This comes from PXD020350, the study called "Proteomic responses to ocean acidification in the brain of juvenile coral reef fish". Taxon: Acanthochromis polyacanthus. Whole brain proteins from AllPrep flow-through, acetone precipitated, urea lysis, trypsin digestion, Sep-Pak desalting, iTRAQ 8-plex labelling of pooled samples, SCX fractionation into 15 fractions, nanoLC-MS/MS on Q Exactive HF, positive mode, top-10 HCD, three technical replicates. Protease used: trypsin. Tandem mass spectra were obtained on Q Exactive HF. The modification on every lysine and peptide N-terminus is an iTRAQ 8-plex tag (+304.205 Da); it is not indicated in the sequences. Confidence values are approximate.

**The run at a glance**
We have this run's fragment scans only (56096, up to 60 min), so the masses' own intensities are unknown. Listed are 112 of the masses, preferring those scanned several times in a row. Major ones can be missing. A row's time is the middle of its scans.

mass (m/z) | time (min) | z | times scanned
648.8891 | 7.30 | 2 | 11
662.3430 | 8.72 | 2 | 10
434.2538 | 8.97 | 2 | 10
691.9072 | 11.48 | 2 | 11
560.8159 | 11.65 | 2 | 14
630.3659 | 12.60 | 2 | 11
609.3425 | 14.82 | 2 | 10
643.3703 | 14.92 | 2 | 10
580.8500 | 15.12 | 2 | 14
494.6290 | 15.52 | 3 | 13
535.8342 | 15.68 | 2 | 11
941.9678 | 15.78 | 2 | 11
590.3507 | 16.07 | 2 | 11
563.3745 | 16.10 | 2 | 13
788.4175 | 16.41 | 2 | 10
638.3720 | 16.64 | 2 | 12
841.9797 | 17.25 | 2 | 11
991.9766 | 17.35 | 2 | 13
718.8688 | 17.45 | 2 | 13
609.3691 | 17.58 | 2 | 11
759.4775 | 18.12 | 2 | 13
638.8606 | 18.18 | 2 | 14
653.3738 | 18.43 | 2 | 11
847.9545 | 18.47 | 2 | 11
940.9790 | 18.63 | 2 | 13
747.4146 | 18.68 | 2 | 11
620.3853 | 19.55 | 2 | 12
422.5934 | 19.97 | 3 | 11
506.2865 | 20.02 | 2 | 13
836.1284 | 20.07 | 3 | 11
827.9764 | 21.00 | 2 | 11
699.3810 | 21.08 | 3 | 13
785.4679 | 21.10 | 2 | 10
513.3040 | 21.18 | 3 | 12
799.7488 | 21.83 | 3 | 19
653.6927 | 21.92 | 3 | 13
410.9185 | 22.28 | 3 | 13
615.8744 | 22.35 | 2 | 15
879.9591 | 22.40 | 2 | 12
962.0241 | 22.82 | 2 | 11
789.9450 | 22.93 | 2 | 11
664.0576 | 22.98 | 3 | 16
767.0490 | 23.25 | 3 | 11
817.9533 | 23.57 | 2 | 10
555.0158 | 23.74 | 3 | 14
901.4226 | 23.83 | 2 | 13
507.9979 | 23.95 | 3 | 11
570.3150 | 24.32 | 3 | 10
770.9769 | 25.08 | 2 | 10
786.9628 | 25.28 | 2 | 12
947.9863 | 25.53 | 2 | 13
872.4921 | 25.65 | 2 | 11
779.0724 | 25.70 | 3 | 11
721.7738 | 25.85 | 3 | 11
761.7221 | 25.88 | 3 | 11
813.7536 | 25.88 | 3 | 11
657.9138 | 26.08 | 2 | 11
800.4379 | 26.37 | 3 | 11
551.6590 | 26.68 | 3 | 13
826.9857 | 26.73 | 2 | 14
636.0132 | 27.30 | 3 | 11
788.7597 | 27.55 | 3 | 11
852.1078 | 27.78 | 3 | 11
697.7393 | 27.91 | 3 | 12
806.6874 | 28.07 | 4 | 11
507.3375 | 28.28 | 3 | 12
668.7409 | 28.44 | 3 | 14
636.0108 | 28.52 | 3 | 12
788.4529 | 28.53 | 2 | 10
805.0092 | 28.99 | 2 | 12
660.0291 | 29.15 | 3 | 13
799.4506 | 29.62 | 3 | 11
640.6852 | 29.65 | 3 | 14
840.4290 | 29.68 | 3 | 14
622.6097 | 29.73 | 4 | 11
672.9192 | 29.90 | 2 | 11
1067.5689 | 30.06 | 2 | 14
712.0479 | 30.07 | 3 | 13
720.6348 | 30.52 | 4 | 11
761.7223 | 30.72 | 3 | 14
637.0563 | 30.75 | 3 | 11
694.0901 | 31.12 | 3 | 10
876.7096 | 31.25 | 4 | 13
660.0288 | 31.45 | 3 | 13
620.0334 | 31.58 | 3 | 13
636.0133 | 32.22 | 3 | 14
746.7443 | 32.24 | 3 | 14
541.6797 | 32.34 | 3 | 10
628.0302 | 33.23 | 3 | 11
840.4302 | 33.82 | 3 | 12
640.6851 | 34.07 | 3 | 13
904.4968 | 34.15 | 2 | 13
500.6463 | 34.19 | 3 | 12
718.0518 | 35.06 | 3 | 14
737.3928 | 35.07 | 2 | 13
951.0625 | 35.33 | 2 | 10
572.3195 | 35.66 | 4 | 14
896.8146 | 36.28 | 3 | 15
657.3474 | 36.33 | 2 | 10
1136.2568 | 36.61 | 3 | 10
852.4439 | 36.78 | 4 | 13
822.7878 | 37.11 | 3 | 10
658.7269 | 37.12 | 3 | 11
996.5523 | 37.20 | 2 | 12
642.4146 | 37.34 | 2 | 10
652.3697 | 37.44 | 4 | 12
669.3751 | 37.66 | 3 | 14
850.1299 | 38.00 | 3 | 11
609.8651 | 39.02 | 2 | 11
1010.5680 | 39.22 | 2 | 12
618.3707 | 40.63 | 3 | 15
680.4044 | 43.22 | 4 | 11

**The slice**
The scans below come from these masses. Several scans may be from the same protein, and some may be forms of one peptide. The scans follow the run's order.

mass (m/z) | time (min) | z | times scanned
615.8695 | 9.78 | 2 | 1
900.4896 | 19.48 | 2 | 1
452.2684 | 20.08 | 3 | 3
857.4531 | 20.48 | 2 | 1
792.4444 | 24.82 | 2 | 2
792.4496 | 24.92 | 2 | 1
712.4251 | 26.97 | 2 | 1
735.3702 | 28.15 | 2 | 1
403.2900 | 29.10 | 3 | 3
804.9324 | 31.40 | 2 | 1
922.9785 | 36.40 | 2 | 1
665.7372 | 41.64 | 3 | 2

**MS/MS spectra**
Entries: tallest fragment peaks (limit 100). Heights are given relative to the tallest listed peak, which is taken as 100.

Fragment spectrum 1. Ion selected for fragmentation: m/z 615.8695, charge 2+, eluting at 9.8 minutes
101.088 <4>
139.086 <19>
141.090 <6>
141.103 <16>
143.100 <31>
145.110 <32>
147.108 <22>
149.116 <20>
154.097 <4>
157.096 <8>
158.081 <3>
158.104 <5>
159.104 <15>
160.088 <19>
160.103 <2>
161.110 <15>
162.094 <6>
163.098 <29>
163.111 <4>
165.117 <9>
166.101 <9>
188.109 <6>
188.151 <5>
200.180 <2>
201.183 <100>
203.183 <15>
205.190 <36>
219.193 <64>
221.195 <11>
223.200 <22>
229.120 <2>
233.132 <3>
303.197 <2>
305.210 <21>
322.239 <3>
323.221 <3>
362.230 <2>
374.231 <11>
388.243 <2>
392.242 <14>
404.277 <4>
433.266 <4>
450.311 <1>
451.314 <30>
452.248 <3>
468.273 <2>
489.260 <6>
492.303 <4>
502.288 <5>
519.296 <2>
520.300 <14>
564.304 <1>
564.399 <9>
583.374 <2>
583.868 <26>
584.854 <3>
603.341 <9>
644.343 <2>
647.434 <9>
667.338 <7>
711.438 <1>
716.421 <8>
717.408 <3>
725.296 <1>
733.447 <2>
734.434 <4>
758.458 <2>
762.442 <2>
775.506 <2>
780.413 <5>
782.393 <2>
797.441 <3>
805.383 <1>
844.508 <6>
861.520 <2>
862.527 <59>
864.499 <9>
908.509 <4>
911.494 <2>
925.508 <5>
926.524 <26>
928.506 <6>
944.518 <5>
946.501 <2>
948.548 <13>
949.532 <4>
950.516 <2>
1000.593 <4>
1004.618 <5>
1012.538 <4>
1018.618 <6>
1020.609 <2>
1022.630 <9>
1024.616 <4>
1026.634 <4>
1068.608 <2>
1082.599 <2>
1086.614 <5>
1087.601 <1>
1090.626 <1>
Putative peptide: unidentified

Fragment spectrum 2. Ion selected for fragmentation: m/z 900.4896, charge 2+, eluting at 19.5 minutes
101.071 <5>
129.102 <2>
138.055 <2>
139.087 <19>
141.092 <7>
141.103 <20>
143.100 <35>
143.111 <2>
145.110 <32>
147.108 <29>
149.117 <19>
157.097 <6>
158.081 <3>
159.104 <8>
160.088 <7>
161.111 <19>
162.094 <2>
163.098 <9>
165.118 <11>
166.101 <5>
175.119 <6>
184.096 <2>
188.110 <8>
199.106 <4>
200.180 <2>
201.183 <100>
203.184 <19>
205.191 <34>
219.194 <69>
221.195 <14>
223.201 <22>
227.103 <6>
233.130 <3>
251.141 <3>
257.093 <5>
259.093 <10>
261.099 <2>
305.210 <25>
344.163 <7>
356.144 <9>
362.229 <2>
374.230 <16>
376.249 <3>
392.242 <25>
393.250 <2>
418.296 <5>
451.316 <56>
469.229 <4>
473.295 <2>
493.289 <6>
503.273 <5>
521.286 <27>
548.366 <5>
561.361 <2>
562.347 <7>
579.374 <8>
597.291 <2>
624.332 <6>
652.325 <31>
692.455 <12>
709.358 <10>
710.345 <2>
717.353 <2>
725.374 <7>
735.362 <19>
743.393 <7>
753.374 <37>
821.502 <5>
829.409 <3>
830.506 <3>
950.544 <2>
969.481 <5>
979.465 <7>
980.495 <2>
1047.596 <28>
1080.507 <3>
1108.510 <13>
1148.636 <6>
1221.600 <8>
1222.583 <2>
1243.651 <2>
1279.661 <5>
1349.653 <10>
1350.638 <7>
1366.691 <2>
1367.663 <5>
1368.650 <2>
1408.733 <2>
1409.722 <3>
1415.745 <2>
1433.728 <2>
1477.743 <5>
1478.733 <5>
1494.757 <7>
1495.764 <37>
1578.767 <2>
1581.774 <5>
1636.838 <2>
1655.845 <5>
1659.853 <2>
Putative peptide: SEMTPEELQK, probability 0.99
Protein: Small nuclear ribonucleoprotein Sm D2 (A0A3Q1GJM9)
Fragment assignments: 101.071 -> immonium Q | 305.210 -> whole tag | 356.144 -> internal-PEE | 392.242 -> b1 | 451.316 -> y1 | 469.229 -> internal-PEEL | 493.289 -> a2 | 503.273 -> b2-H2O | 521.286 -> b2 | 561.361 -> y2-H2O | 562.347 -> y2-NH3 | 579.374 -> y2 | 624.332 -> a3 | 652.325 -> b3 | 692.455 -> y3 | 725.374 -> a4 | 735.362 -> b4-H2O | 753.374 -> b4 | 821.502 -> y4 | 950.544 -> y5 | 979.465 -> b6 | 1047.596 -> y6 | 1108.510 -> b7 | 1148.636 -> y7 | 1221.600 -> b8 | 1349.653 -> b9 | 1408.733 -> y9

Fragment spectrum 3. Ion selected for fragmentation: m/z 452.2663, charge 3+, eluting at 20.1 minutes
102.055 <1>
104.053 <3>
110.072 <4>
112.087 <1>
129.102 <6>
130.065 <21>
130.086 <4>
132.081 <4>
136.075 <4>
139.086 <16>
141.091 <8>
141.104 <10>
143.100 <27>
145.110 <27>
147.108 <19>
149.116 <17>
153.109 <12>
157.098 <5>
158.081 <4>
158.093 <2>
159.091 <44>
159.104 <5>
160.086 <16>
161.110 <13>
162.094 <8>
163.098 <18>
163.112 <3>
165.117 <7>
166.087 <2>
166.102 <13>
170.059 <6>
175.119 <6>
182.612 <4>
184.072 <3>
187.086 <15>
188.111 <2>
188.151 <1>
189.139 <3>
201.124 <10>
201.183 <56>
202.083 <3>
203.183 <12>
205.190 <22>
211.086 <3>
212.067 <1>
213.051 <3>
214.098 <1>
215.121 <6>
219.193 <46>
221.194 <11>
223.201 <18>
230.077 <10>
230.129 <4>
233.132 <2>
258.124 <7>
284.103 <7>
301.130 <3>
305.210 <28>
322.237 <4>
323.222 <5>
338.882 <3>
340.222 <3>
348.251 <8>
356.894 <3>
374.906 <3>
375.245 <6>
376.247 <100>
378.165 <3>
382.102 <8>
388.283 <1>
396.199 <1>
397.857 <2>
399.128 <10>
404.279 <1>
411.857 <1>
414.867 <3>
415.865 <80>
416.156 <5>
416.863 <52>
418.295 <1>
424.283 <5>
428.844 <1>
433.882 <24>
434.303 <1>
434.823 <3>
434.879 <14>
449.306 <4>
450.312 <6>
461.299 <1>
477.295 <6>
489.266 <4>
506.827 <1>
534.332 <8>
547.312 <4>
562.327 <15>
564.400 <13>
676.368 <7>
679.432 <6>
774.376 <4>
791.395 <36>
Putative peptide: AGNEDLK, probability 0.85
Protein: AP-3 complex subunit beta (A0A3Q1FAB1)
Fragment assignments: 102.055 -> immonium E | 340.222 -> y3²⁺ | 348.251 -> a1 | 376.247 -> b1 | 547.312 -> b3 | 564.400 -> y2 | 676.368 -> b4 | 679.432 -> y3 | 791.395 -> b5

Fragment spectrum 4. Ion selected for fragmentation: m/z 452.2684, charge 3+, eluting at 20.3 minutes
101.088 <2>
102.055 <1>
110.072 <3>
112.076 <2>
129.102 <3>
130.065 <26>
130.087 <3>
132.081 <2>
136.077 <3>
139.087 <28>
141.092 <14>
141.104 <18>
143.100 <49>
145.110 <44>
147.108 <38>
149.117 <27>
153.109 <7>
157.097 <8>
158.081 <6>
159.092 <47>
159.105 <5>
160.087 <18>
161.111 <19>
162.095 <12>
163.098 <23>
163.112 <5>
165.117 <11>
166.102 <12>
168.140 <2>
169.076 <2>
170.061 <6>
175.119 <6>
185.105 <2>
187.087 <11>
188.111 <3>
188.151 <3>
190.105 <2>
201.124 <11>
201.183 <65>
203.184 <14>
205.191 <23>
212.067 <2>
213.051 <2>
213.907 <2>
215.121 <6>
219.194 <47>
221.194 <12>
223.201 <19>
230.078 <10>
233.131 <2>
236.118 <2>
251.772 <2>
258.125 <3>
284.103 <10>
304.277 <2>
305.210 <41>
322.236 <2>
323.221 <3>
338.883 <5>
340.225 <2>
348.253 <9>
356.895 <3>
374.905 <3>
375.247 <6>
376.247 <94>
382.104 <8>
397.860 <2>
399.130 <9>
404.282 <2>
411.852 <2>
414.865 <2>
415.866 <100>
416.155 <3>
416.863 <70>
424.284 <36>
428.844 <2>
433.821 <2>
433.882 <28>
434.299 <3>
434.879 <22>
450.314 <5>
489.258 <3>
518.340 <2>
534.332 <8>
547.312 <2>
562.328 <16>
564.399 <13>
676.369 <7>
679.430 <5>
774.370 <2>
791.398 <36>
The same precursor as scan 3 and at about the same time. The peaks in common include that scan's b1, b3, b4, b5, y2, y3 and y3²⁺.
Putative peptide: AGNEDLK, probability 0.65
Protein: AP-3 complex subunit beta (A0A3Q1FAB1), if the peptide is right
Fragment assignments: 102.055 -> immonium E | 305.210 -> whole tag | 340.225 -> y3²⁺ | 348.253 -> a1 | 376.247 -> b1 | 434.299 -> y1-NH3 | 547.312 -> b3 | 564.399 -> y2 | 676.369 -> b4 | 679.430 -> y3 | 774.370 -> b5-NH3 | 791.398 -> b5

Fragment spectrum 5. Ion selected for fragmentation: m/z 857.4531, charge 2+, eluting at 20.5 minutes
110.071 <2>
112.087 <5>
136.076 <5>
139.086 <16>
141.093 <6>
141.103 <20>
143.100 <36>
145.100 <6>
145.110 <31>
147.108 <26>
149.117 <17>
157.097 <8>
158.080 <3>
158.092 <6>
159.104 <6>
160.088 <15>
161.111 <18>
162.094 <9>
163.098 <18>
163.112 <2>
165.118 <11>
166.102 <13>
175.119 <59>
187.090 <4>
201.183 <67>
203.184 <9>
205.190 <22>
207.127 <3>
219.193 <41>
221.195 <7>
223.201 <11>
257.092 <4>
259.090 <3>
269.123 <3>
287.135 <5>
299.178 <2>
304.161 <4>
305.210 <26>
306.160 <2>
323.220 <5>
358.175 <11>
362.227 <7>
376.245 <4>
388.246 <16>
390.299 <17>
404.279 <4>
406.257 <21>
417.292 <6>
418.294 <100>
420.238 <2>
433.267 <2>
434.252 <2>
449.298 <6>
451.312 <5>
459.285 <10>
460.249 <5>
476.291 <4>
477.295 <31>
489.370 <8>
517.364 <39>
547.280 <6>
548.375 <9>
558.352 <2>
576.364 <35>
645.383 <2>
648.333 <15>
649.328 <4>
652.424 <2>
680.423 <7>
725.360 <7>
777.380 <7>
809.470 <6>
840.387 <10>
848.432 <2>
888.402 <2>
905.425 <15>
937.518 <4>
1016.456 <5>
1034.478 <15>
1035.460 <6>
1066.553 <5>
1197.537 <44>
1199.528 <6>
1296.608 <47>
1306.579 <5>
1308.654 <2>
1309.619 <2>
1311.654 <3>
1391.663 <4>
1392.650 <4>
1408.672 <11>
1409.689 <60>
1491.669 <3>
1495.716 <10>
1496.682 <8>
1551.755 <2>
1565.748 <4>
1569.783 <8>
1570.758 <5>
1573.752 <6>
Putative peptide: LVYEQETSGVER, probability 0.99
Protein: IQ motif and Sec7 domain ArfGEF 2a (A0A3Q1EE43)
Fragment assignments: 112.087 -> immonium R-NH3 | 136.076 -> immonium Y | 158.092 -> y1-NH3 | 175.119 -> y1 | 287.135 -> y2-NH3 | 304.161 -> y2 | 305.210 -> whole tag | 390.299 -> a1 | 418.294 -> b1 | 460.249 -> y4 | 489.370 -> a2 | 517.364 -> b2 | 547.280 -> y5 | 648.333 -> y6 | 652.424 -> a3 | 680.423 -> b3 | 777.380 -> y7 | 809.470 -> b4 | 848.432 -> p-H2O²⁺ | 888.402 -> y8-NH3 | 905.425 -> y8 | 937.518 -> b5 | 1016.456 -> y9-H2O | 1034.478 -> y9 | 1066.553 -> b6 | 1197.537 -> y10 | 1296.608 -> y11 | 1311.654 -> b9

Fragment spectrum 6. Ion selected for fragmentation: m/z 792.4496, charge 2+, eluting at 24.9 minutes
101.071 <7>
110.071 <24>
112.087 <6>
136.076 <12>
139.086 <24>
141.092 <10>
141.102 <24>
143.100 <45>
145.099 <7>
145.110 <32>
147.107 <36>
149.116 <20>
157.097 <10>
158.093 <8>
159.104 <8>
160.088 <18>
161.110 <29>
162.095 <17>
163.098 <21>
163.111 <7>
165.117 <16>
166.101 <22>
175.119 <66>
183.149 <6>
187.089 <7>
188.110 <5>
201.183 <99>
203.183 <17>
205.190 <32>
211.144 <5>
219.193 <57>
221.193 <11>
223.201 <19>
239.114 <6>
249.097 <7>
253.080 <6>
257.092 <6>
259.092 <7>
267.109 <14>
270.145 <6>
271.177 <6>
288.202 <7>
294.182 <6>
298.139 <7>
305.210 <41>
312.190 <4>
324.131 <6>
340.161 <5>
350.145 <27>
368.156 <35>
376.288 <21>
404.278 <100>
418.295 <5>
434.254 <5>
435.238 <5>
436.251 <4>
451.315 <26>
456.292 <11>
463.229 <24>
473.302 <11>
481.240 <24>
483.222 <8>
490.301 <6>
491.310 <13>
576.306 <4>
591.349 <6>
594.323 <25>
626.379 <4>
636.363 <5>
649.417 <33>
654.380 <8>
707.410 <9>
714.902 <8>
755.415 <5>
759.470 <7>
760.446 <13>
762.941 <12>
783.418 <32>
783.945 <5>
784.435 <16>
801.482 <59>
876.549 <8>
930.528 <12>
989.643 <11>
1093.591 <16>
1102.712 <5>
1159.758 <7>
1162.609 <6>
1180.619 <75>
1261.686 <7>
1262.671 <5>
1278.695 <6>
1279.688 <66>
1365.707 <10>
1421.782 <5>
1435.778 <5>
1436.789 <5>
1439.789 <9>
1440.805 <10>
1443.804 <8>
Putative peptide: VSYEPITTTLR, probability 0.99
Protein: Sodium channel protein (A0A3Q1G4N9)
Fragment assignments: 112.087 -> immonium R-NH3 | 136.076 -> immonium Y | 158.093 -> y1-NH3 | 175.119 -> y1 | 271.177 -> y2-NH3 | 288.202 -> y2 | 294.182 -> internal-PIT-H2O | 305.210 -> whole tag | 312.190 -> internal-PIT | 376.288 -> a1 | 404.278 -> b1 | 473.302 -> b2-H2O | 490.301 -> y4 | 491.310 -> b2 | 591.349 -> y5 | 626.379 -> a3 | 636.363 -> b3-H2O | 654.380 -> b3 | 783.418 -> b4 | 783.945 -> p-NH3²⁺ | 801.482 -> y7 | 930.528 -> y8 | 1093.591 -> y9 | 1162.609 -> y10-H2O | 1180.619 -> y10 | 1278.695 -> b9-H2O

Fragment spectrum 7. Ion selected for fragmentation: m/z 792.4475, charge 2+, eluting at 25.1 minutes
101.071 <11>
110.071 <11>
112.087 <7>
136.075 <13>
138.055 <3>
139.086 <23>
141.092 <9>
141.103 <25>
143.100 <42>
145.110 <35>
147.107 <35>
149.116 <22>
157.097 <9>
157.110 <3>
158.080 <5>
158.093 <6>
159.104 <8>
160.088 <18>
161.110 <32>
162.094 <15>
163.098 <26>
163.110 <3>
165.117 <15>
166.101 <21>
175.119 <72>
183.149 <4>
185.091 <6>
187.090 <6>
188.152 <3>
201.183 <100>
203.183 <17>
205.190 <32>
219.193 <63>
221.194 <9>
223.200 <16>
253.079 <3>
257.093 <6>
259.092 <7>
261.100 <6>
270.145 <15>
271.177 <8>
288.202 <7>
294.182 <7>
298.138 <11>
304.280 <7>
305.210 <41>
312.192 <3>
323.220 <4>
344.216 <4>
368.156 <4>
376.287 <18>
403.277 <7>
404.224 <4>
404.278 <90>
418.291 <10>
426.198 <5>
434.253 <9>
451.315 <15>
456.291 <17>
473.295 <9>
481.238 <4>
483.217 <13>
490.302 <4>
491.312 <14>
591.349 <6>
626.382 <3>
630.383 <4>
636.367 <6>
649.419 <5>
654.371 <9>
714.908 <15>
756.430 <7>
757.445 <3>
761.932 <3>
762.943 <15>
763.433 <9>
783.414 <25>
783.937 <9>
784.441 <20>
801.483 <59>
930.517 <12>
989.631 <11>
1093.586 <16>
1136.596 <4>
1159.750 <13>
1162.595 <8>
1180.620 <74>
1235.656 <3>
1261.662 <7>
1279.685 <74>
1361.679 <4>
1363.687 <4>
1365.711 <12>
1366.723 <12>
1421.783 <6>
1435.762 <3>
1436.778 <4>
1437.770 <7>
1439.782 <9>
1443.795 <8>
Same precursor as scan 6 and at about the same time. The peaks in common include that scan's y1, y2, y4, y5, y7, y8, y9 and y10.
Putative peptide: VSYEPITTTLR, probability 0.99
Protein: Sodium channel protein (A0A3Q1G4N9)
Fragment assignments: 112.087 -> immonium R-NH3 | 136.075 -> immonium Y | 157.110 -> y1-H2O | 158.093 -> y1-NH3 | 175.119 -> y1 | 271.177 -> y2-NH3 | 288.202 -> y2 | 294.182 -> internal-PIT-H2O | 305.210 -> whole tag | 312.192 -> internal-PIT | 376.287 -> a1 | 404.278 -> b1 | 473.295 -> b2-H2O | 490.302 -> y4 | 491.312 -> b2 | 591.349 -> y5 | 626.382 -> a3 | 636.367 -> b3-H2O | 654.371 -> b3 | 783.414 -> b4 | 783.937 -> p-NH3²⁺ | 801.483 -> y7 | 930.517 -> y8 | 1093.586 -> y9 | 1162.595 -> y10-H2O | 1180.620 -> y10

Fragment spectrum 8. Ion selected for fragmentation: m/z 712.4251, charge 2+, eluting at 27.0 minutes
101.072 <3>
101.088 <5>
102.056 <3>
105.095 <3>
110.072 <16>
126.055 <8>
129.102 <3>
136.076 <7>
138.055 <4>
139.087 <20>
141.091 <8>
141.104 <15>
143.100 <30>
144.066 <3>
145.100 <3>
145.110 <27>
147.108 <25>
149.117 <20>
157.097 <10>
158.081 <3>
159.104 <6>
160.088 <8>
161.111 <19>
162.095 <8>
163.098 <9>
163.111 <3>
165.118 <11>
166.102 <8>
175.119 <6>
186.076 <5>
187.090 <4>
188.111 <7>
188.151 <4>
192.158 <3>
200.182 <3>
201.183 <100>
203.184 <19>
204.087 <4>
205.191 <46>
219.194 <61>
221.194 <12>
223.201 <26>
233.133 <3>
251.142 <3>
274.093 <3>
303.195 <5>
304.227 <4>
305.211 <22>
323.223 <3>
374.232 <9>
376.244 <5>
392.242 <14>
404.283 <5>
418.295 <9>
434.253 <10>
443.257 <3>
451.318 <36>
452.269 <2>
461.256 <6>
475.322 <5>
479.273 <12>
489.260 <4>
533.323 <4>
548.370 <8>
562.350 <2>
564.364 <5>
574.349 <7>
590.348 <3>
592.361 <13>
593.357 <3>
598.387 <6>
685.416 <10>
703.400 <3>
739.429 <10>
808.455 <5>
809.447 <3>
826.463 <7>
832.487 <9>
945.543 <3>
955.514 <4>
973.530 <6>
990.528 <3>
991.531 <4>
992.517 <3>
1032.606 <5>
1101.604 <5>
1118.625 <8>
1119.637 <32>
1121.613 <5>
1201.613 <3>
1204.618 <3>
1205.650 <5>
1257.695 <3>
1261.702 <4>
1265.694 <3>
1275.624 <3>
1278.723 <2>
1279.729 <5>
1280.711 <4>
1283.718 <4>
Putative peptide: SSIFSFK, probability 0.99
Protein: Sodium channel protein (A0A3Q1G4N9)
Fragment assignments: 305.211 -> whole tag | 392.242 -> b1 | 451.318 -> y1 | 479.273 -> b2 | 564.364 -> a3 | 574.349 -> b3-H2O | 592.361 -> b3 | 598.387 -> y2 | 685.416 -> y3 | 739.429 -> b4 | 808.455 -> b5-H2O | 826.463 -> b5 | 832.487 -> y4 | 955.514 -> b6-H2O | 973.530 -> b6 | 1032.606 -> y6

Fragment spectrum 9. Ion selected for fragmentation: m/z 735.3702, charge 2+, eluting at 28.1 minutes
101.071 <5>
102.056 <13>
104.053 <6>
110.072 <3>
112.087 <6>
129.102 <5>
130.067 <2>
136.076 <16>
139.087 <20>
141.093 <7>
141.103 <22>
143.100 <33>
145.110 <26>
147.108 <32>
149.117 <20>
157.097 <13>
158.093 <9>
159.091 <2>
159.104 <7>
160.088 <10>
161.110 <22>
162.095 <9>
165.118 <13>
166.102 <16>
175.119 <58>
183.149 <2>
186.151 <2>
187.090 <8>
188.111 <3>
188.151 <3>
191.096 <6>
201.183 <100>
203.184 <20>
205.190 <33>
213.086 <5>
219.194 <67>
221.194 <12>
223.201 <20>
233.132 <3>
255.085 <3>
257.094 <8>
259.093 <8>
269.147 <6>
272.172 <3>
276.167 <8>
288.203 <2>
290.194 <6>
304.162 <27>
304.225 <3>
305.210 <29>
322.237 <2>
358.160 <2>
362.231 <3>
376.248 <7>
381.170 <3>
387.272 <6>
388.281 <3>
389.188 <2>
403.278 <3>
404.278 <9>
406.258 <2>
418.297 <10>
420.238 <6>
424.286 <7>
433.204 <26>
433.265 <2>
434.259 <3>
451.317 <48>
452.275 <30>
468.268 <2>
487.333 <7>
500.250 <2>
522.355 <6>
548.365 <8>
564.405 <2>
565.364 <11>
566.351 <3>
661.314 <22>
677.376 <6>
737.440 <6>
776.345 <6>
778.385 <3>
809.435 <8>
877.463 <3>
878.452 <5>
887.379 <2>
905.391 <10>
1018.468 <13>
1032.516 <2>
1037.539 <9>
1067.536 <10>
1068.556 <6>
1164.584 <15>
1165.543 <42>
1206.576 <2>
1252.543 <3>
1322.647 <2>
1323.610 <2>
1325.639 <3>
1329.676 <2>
Putative peptide: FIEDLDEER, probability 0.99
Protein: Interleukin 1 receptor accessory protein-like 1a (A0A3Q1G7Q2)
Fragment assignments: 102.056 -> immonium E | 112.087 -> immonium R-NH3 | 158.093 -> y1-NH3 | 175.119 -> y1 | 304.162 -> y2 | 305.210 -> whole tag | 358.160 -> internal-IED | 424.286 -> a1 | 433.204 -> y3 | 565.364 -> b2 | 661.314 -> y5 | 776.345 -> y6 | 809.435 -> b4 | 887.379 -> y7-H2O | 905.391 -> y7 | 1018.468 -> y8 | 1037.539 -> b6

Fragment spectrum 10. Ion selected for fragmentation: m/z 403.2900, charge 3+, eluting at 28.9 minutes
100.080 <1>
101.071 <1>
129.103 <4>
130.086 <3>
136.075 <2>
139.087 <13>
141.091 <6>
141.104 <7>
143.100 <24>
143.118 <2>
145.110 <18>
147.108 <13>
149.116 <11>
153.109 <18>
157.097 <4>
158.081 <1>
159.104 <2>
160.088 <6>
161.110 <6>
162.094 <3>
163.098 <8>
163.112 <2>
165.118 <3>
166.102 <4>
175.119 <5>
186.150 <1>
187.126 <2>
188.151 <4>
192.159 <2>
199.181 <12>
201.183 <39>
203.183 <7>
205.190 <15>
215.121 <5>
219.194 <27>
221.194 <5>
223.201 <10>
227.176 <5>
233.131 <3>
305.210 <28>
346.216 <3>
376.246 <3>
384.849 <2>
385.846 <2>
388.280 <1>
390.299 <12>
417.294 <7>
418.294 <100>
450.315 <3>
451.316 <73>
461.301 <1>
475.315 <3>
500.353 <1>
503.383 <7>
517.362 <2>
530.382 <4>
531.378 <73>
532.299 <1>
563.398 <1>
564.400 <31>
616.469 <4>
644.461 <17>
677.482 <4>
Putative peptide: no peptide assigned

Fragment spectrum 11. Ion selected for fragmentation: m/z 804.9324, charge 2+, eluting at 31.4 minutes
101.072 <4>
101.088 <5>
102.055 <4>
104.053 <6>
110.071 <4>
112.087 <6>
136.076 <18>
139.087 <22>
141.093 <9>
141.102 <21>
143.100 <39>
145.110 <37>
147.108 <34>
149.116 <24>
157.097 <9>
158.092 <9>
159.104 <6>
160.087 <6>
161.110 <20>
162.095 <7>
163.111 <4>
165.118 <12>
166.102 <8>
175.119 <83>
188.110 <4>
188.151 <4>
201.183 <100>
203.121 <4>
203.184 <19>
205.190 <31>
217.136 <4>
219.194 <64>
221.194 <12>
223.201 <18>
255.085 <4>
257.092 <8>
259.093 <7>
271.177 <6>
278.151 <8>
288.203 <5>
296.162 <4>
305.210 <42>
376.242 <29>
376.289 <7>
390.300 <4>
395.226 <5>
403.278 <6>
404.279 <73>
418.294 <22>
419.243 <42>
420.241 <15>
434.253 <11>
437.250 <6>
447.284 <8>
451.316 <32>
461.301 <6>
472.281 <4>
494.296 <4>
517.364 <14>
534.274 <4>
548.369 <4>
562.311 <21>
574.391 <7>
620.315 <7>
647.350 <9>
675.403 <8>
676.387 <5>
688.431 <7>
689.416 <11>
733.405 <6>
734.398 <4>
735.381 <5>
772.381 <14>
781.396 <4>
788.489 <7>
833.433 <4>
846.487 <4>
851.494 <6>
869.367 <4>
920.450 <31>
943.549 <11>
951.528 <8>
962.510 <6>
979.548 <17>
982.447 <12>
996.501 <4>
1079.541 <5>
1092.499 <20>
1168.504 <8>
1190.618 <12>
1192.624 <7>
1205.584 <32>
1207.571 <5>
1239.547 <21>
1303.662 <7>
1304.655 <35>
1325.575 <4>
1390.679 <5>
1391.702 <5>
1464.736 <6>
Putative peptide: VLGDSGELDMLR, probability 0.99
Protein: Sodium channel protein (A0A3Q1G4N9)
Fragment assignments: 102.055 -> immonium E | 104.053 -> immonium M | 112.087 -> immonium R-NH3 | 158.092 -> y1-NH3 | 175.119 -> y1 | 271.177 -> y2-NH3 | 288.203 -> y2 | 305.210 -> whole tag | 376.289 -> a1 | 404.279 -> b1 | 419.243 -> y3 | 517.364 -> b2 | 534.274 -> y4 | 574.391 -> b3 | 647.350 -> y5 | 689.416 -> b4 | 920.450 -> y8 | 962.510 -> b7 | 1092.499 -> y10 | 1190.618 -> b9 | 1205.584 -> y11 | 1303.662 -> b10-H2O

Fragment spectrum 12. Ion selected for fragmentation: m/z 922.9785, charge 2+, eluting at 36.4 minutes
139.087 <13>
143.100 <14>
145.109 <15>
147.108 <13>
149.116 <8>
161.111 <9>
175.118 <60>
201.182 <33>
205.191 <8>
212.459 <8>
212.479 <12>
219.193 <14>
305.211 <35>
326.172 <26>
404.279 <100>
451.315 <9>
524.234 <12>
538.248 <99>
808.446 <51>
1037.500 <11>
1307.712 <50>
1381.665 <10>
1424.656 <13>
Putative peptide: no peptide assigned

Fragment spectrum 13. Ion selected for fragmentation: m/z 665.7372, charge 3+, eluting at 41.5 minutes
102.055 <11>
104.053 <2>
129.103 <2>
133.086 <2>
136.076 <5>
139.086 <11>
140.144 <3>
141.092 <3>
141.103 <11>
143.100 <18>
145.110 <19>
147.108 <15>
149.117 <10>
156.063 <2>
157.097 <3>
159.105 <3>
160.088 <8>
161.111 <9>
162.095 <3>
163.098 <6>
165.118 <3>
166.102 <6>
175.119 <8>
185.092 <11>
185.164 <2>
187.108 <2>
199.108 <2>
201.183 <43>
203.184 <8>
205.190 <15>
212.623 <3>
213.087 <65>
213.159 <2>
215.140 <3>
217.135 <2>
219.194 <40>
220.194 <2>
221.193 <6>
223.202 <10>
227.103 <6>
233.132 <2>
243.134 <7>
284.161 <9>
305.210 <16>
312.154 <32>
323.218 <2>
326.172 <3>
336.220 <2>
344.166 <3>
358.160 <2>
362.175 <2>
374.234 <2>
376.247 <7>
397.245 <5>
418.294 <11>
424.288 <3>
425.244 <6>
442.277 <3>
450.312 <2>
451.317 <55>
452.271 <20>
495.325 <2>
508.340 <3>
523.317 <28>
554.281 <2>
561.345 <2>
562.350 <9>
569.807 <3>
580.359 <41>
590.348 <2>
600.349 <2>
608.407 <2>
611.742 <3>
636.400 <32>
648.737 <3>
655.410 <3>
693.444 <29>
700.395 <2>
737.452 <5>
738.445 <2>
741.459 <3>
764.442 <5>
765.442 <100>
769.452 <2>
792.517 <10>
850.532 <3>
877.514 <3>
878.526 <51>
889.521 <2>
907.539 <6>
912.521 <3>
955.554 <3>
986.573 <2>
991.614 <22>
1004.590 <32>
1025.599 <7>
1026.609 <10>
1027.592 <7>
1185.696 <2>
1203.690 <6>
Putative peptide: FALEILPDVLEK, probability 0.99
Protein: Interleukin 1 receptor accessory protein-like 1a (A0A3Q1G7Q2)
Fragment assignments: 102.055 -> immonium E | 185.092 -> internal-PD-CO | 185.164 -> internal-VL-CO | 213.087 -> internal-PD | 213.159 -> internal-VL | 215.140 -> internal-LE-CO | 243.134 -> internal-LE | 305.210 -> whole tag | 312.154 -> internal-PDV | 326.172 -> internal-LPD | 424.288 -> a1 | 451.317 -> y1 | 495.325 -> a2 | 523.317 -> b2 | 554.281 -> internal-PDVLE | 562.350 -> y2-H2O | 580.359 -> y2 | 608.407 -> a3 | 636.400 -> b3 | 693.444 -> y3 | 737.452 -> a4 | 765.442 -> b4 | 792.517 -> y4 | 850.532 -> a5 | 878.526 -> b5 | 889.521 -> y5-H2O | 907.539 -> y5 | 986.573 -> y6-H2O | 991.614 -> b6 | 1004.590 -> y6 | 1203.690 -> b8

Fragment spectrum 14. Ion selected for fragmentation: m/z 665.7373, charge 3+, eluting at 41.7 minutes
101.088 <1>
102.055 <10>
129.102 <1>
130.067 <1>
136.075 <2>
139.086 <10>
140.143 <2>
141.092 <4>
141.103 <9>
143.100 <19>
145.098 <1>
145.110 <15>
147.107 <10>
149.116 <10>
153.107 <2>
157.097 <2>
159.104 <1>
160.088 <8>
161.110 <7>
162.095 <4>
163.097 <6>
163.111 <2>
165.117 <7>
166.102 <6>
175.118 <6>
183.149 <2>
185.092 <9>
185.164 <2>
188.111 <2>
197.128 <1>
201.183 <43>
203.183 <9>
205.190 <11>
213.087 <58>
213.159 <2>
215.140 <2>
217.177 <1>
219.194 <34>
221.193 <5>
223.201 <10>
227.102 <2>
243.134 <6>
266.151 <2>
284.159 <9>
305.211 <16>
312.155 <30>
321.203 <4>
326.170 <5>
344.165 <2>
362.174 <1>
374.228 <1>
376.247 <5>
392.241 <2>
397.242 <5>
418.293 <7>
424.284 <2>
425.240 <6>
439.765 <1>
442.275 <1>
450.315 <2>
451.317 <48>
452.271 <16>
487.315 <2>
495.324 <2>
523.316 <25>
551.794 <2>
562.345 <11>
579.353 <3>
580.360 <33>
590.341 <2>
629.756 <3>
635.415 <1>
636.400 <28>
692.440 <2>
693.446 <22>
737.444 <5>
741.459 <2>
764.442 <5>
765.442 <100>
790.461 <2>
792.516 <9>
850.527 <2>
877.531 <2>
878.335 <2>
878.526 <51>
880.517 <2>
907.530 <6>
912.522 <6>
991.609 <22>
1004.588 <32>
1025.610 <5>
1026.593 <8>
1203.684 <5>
Same precursor as scan 13 and at about the same time. Recurring here: that scan's b6, b8, y1, y2, y3, y4, y5 and y6.
Putative peptide: FALEILPDVLEK, probability 0.99
Protein: Interleukin 1 receptor accessory protein-like 1a (A0A3Q1G7Q2)
Fragment assignments: 102.055 -> immonium E | 185.092 -> internal-PD-CO | 185.164 -> internal-VL-CO | 213.087 -> internal-PD | 213.159 -> internal-VL | 215.140 -> internal-LE-CO | 243.134 -> internal-LE | 305.211 -> whole tag | 312.155 -> internal-PDV | 326.170 -> internal-LPD | 424.284 -> a1 | 425.240 -> internal-LPDV | 451.317 -> y1 | 495.324 -> a2 | 523.316 -> b2 | 562.345 -> y2-H2O | 580.360 -> y2 | 636.400 -> b3 | 693.446 -> y3 | 737.444 -> a4 | 765.442 -> b4 | 792.516 -> y4 | 850.527 -> a5 | 878.526 -> b5 | 907.530 -> y5 | 991.609 -> b6 | 1004.588 -> y6 | 1203.684 -> b8

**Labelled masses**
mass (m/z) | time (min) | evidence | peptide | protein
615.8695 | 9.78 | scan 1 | unassigned | -
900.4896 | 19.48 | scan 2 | SEMTPEELQK | Small nuclear ribonucleoprotein Sm D2 (A0A3Q1GJM9)
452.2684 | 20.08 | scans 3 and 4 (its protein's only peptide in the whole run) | AGNEDLK | AP-3 complex subunit beta (A0A3Q1FAB1) (rests on one peptide)
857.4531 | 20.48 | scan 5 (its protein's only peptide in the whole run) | LVYEQETSGVER | IQ motif and Sec7 domain ArfGEF 2a (A0A3Q1EE43) (rests on one peptide)
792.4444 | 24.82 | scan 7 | VSYEPITTTLR | Sodium channel protein (A0A3Q1G4N9)
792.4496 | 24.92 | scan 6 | VSYEPITTTLR | Sodium channel protein (A0A3Q1G4N9)
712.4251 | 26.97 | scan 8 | SSIFSFK | Sodium channel protein (A0A3Q1G4N9)
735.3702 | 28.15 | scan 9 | FIEDLDEER | Interleukin 1 receptor accessory protein-like 1a (A0A3Q1G7Q2)
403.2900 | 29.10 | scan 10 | unassigned | -
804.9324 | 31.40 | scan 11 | VLGDSGELDMLR | Sodium channel protein (A0A3Q1G4N9)
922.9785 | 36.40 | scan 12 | unassigned | -
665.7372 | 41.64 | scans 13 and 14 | FALEILPDVLEK | Interleukin 1 receptor accessory protein-like 1a (A0A3Q1G7Q2)

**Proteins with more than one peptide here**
- Scans 6, 7, 8 and 11: 3 peptides of Sodium channel protein (A0A3Q1G4N9). These scans cover residues 562-568, 1838-1849 and 1864-1874 of its 1967 residues.
- Scans 9, 13 and 14: 2 peptides of Interleukin 1 receptor accessory protein-like 1a (A0A3Q1G7Q2). These scans cover residues 291-299 and 432-443 of its 715 residues.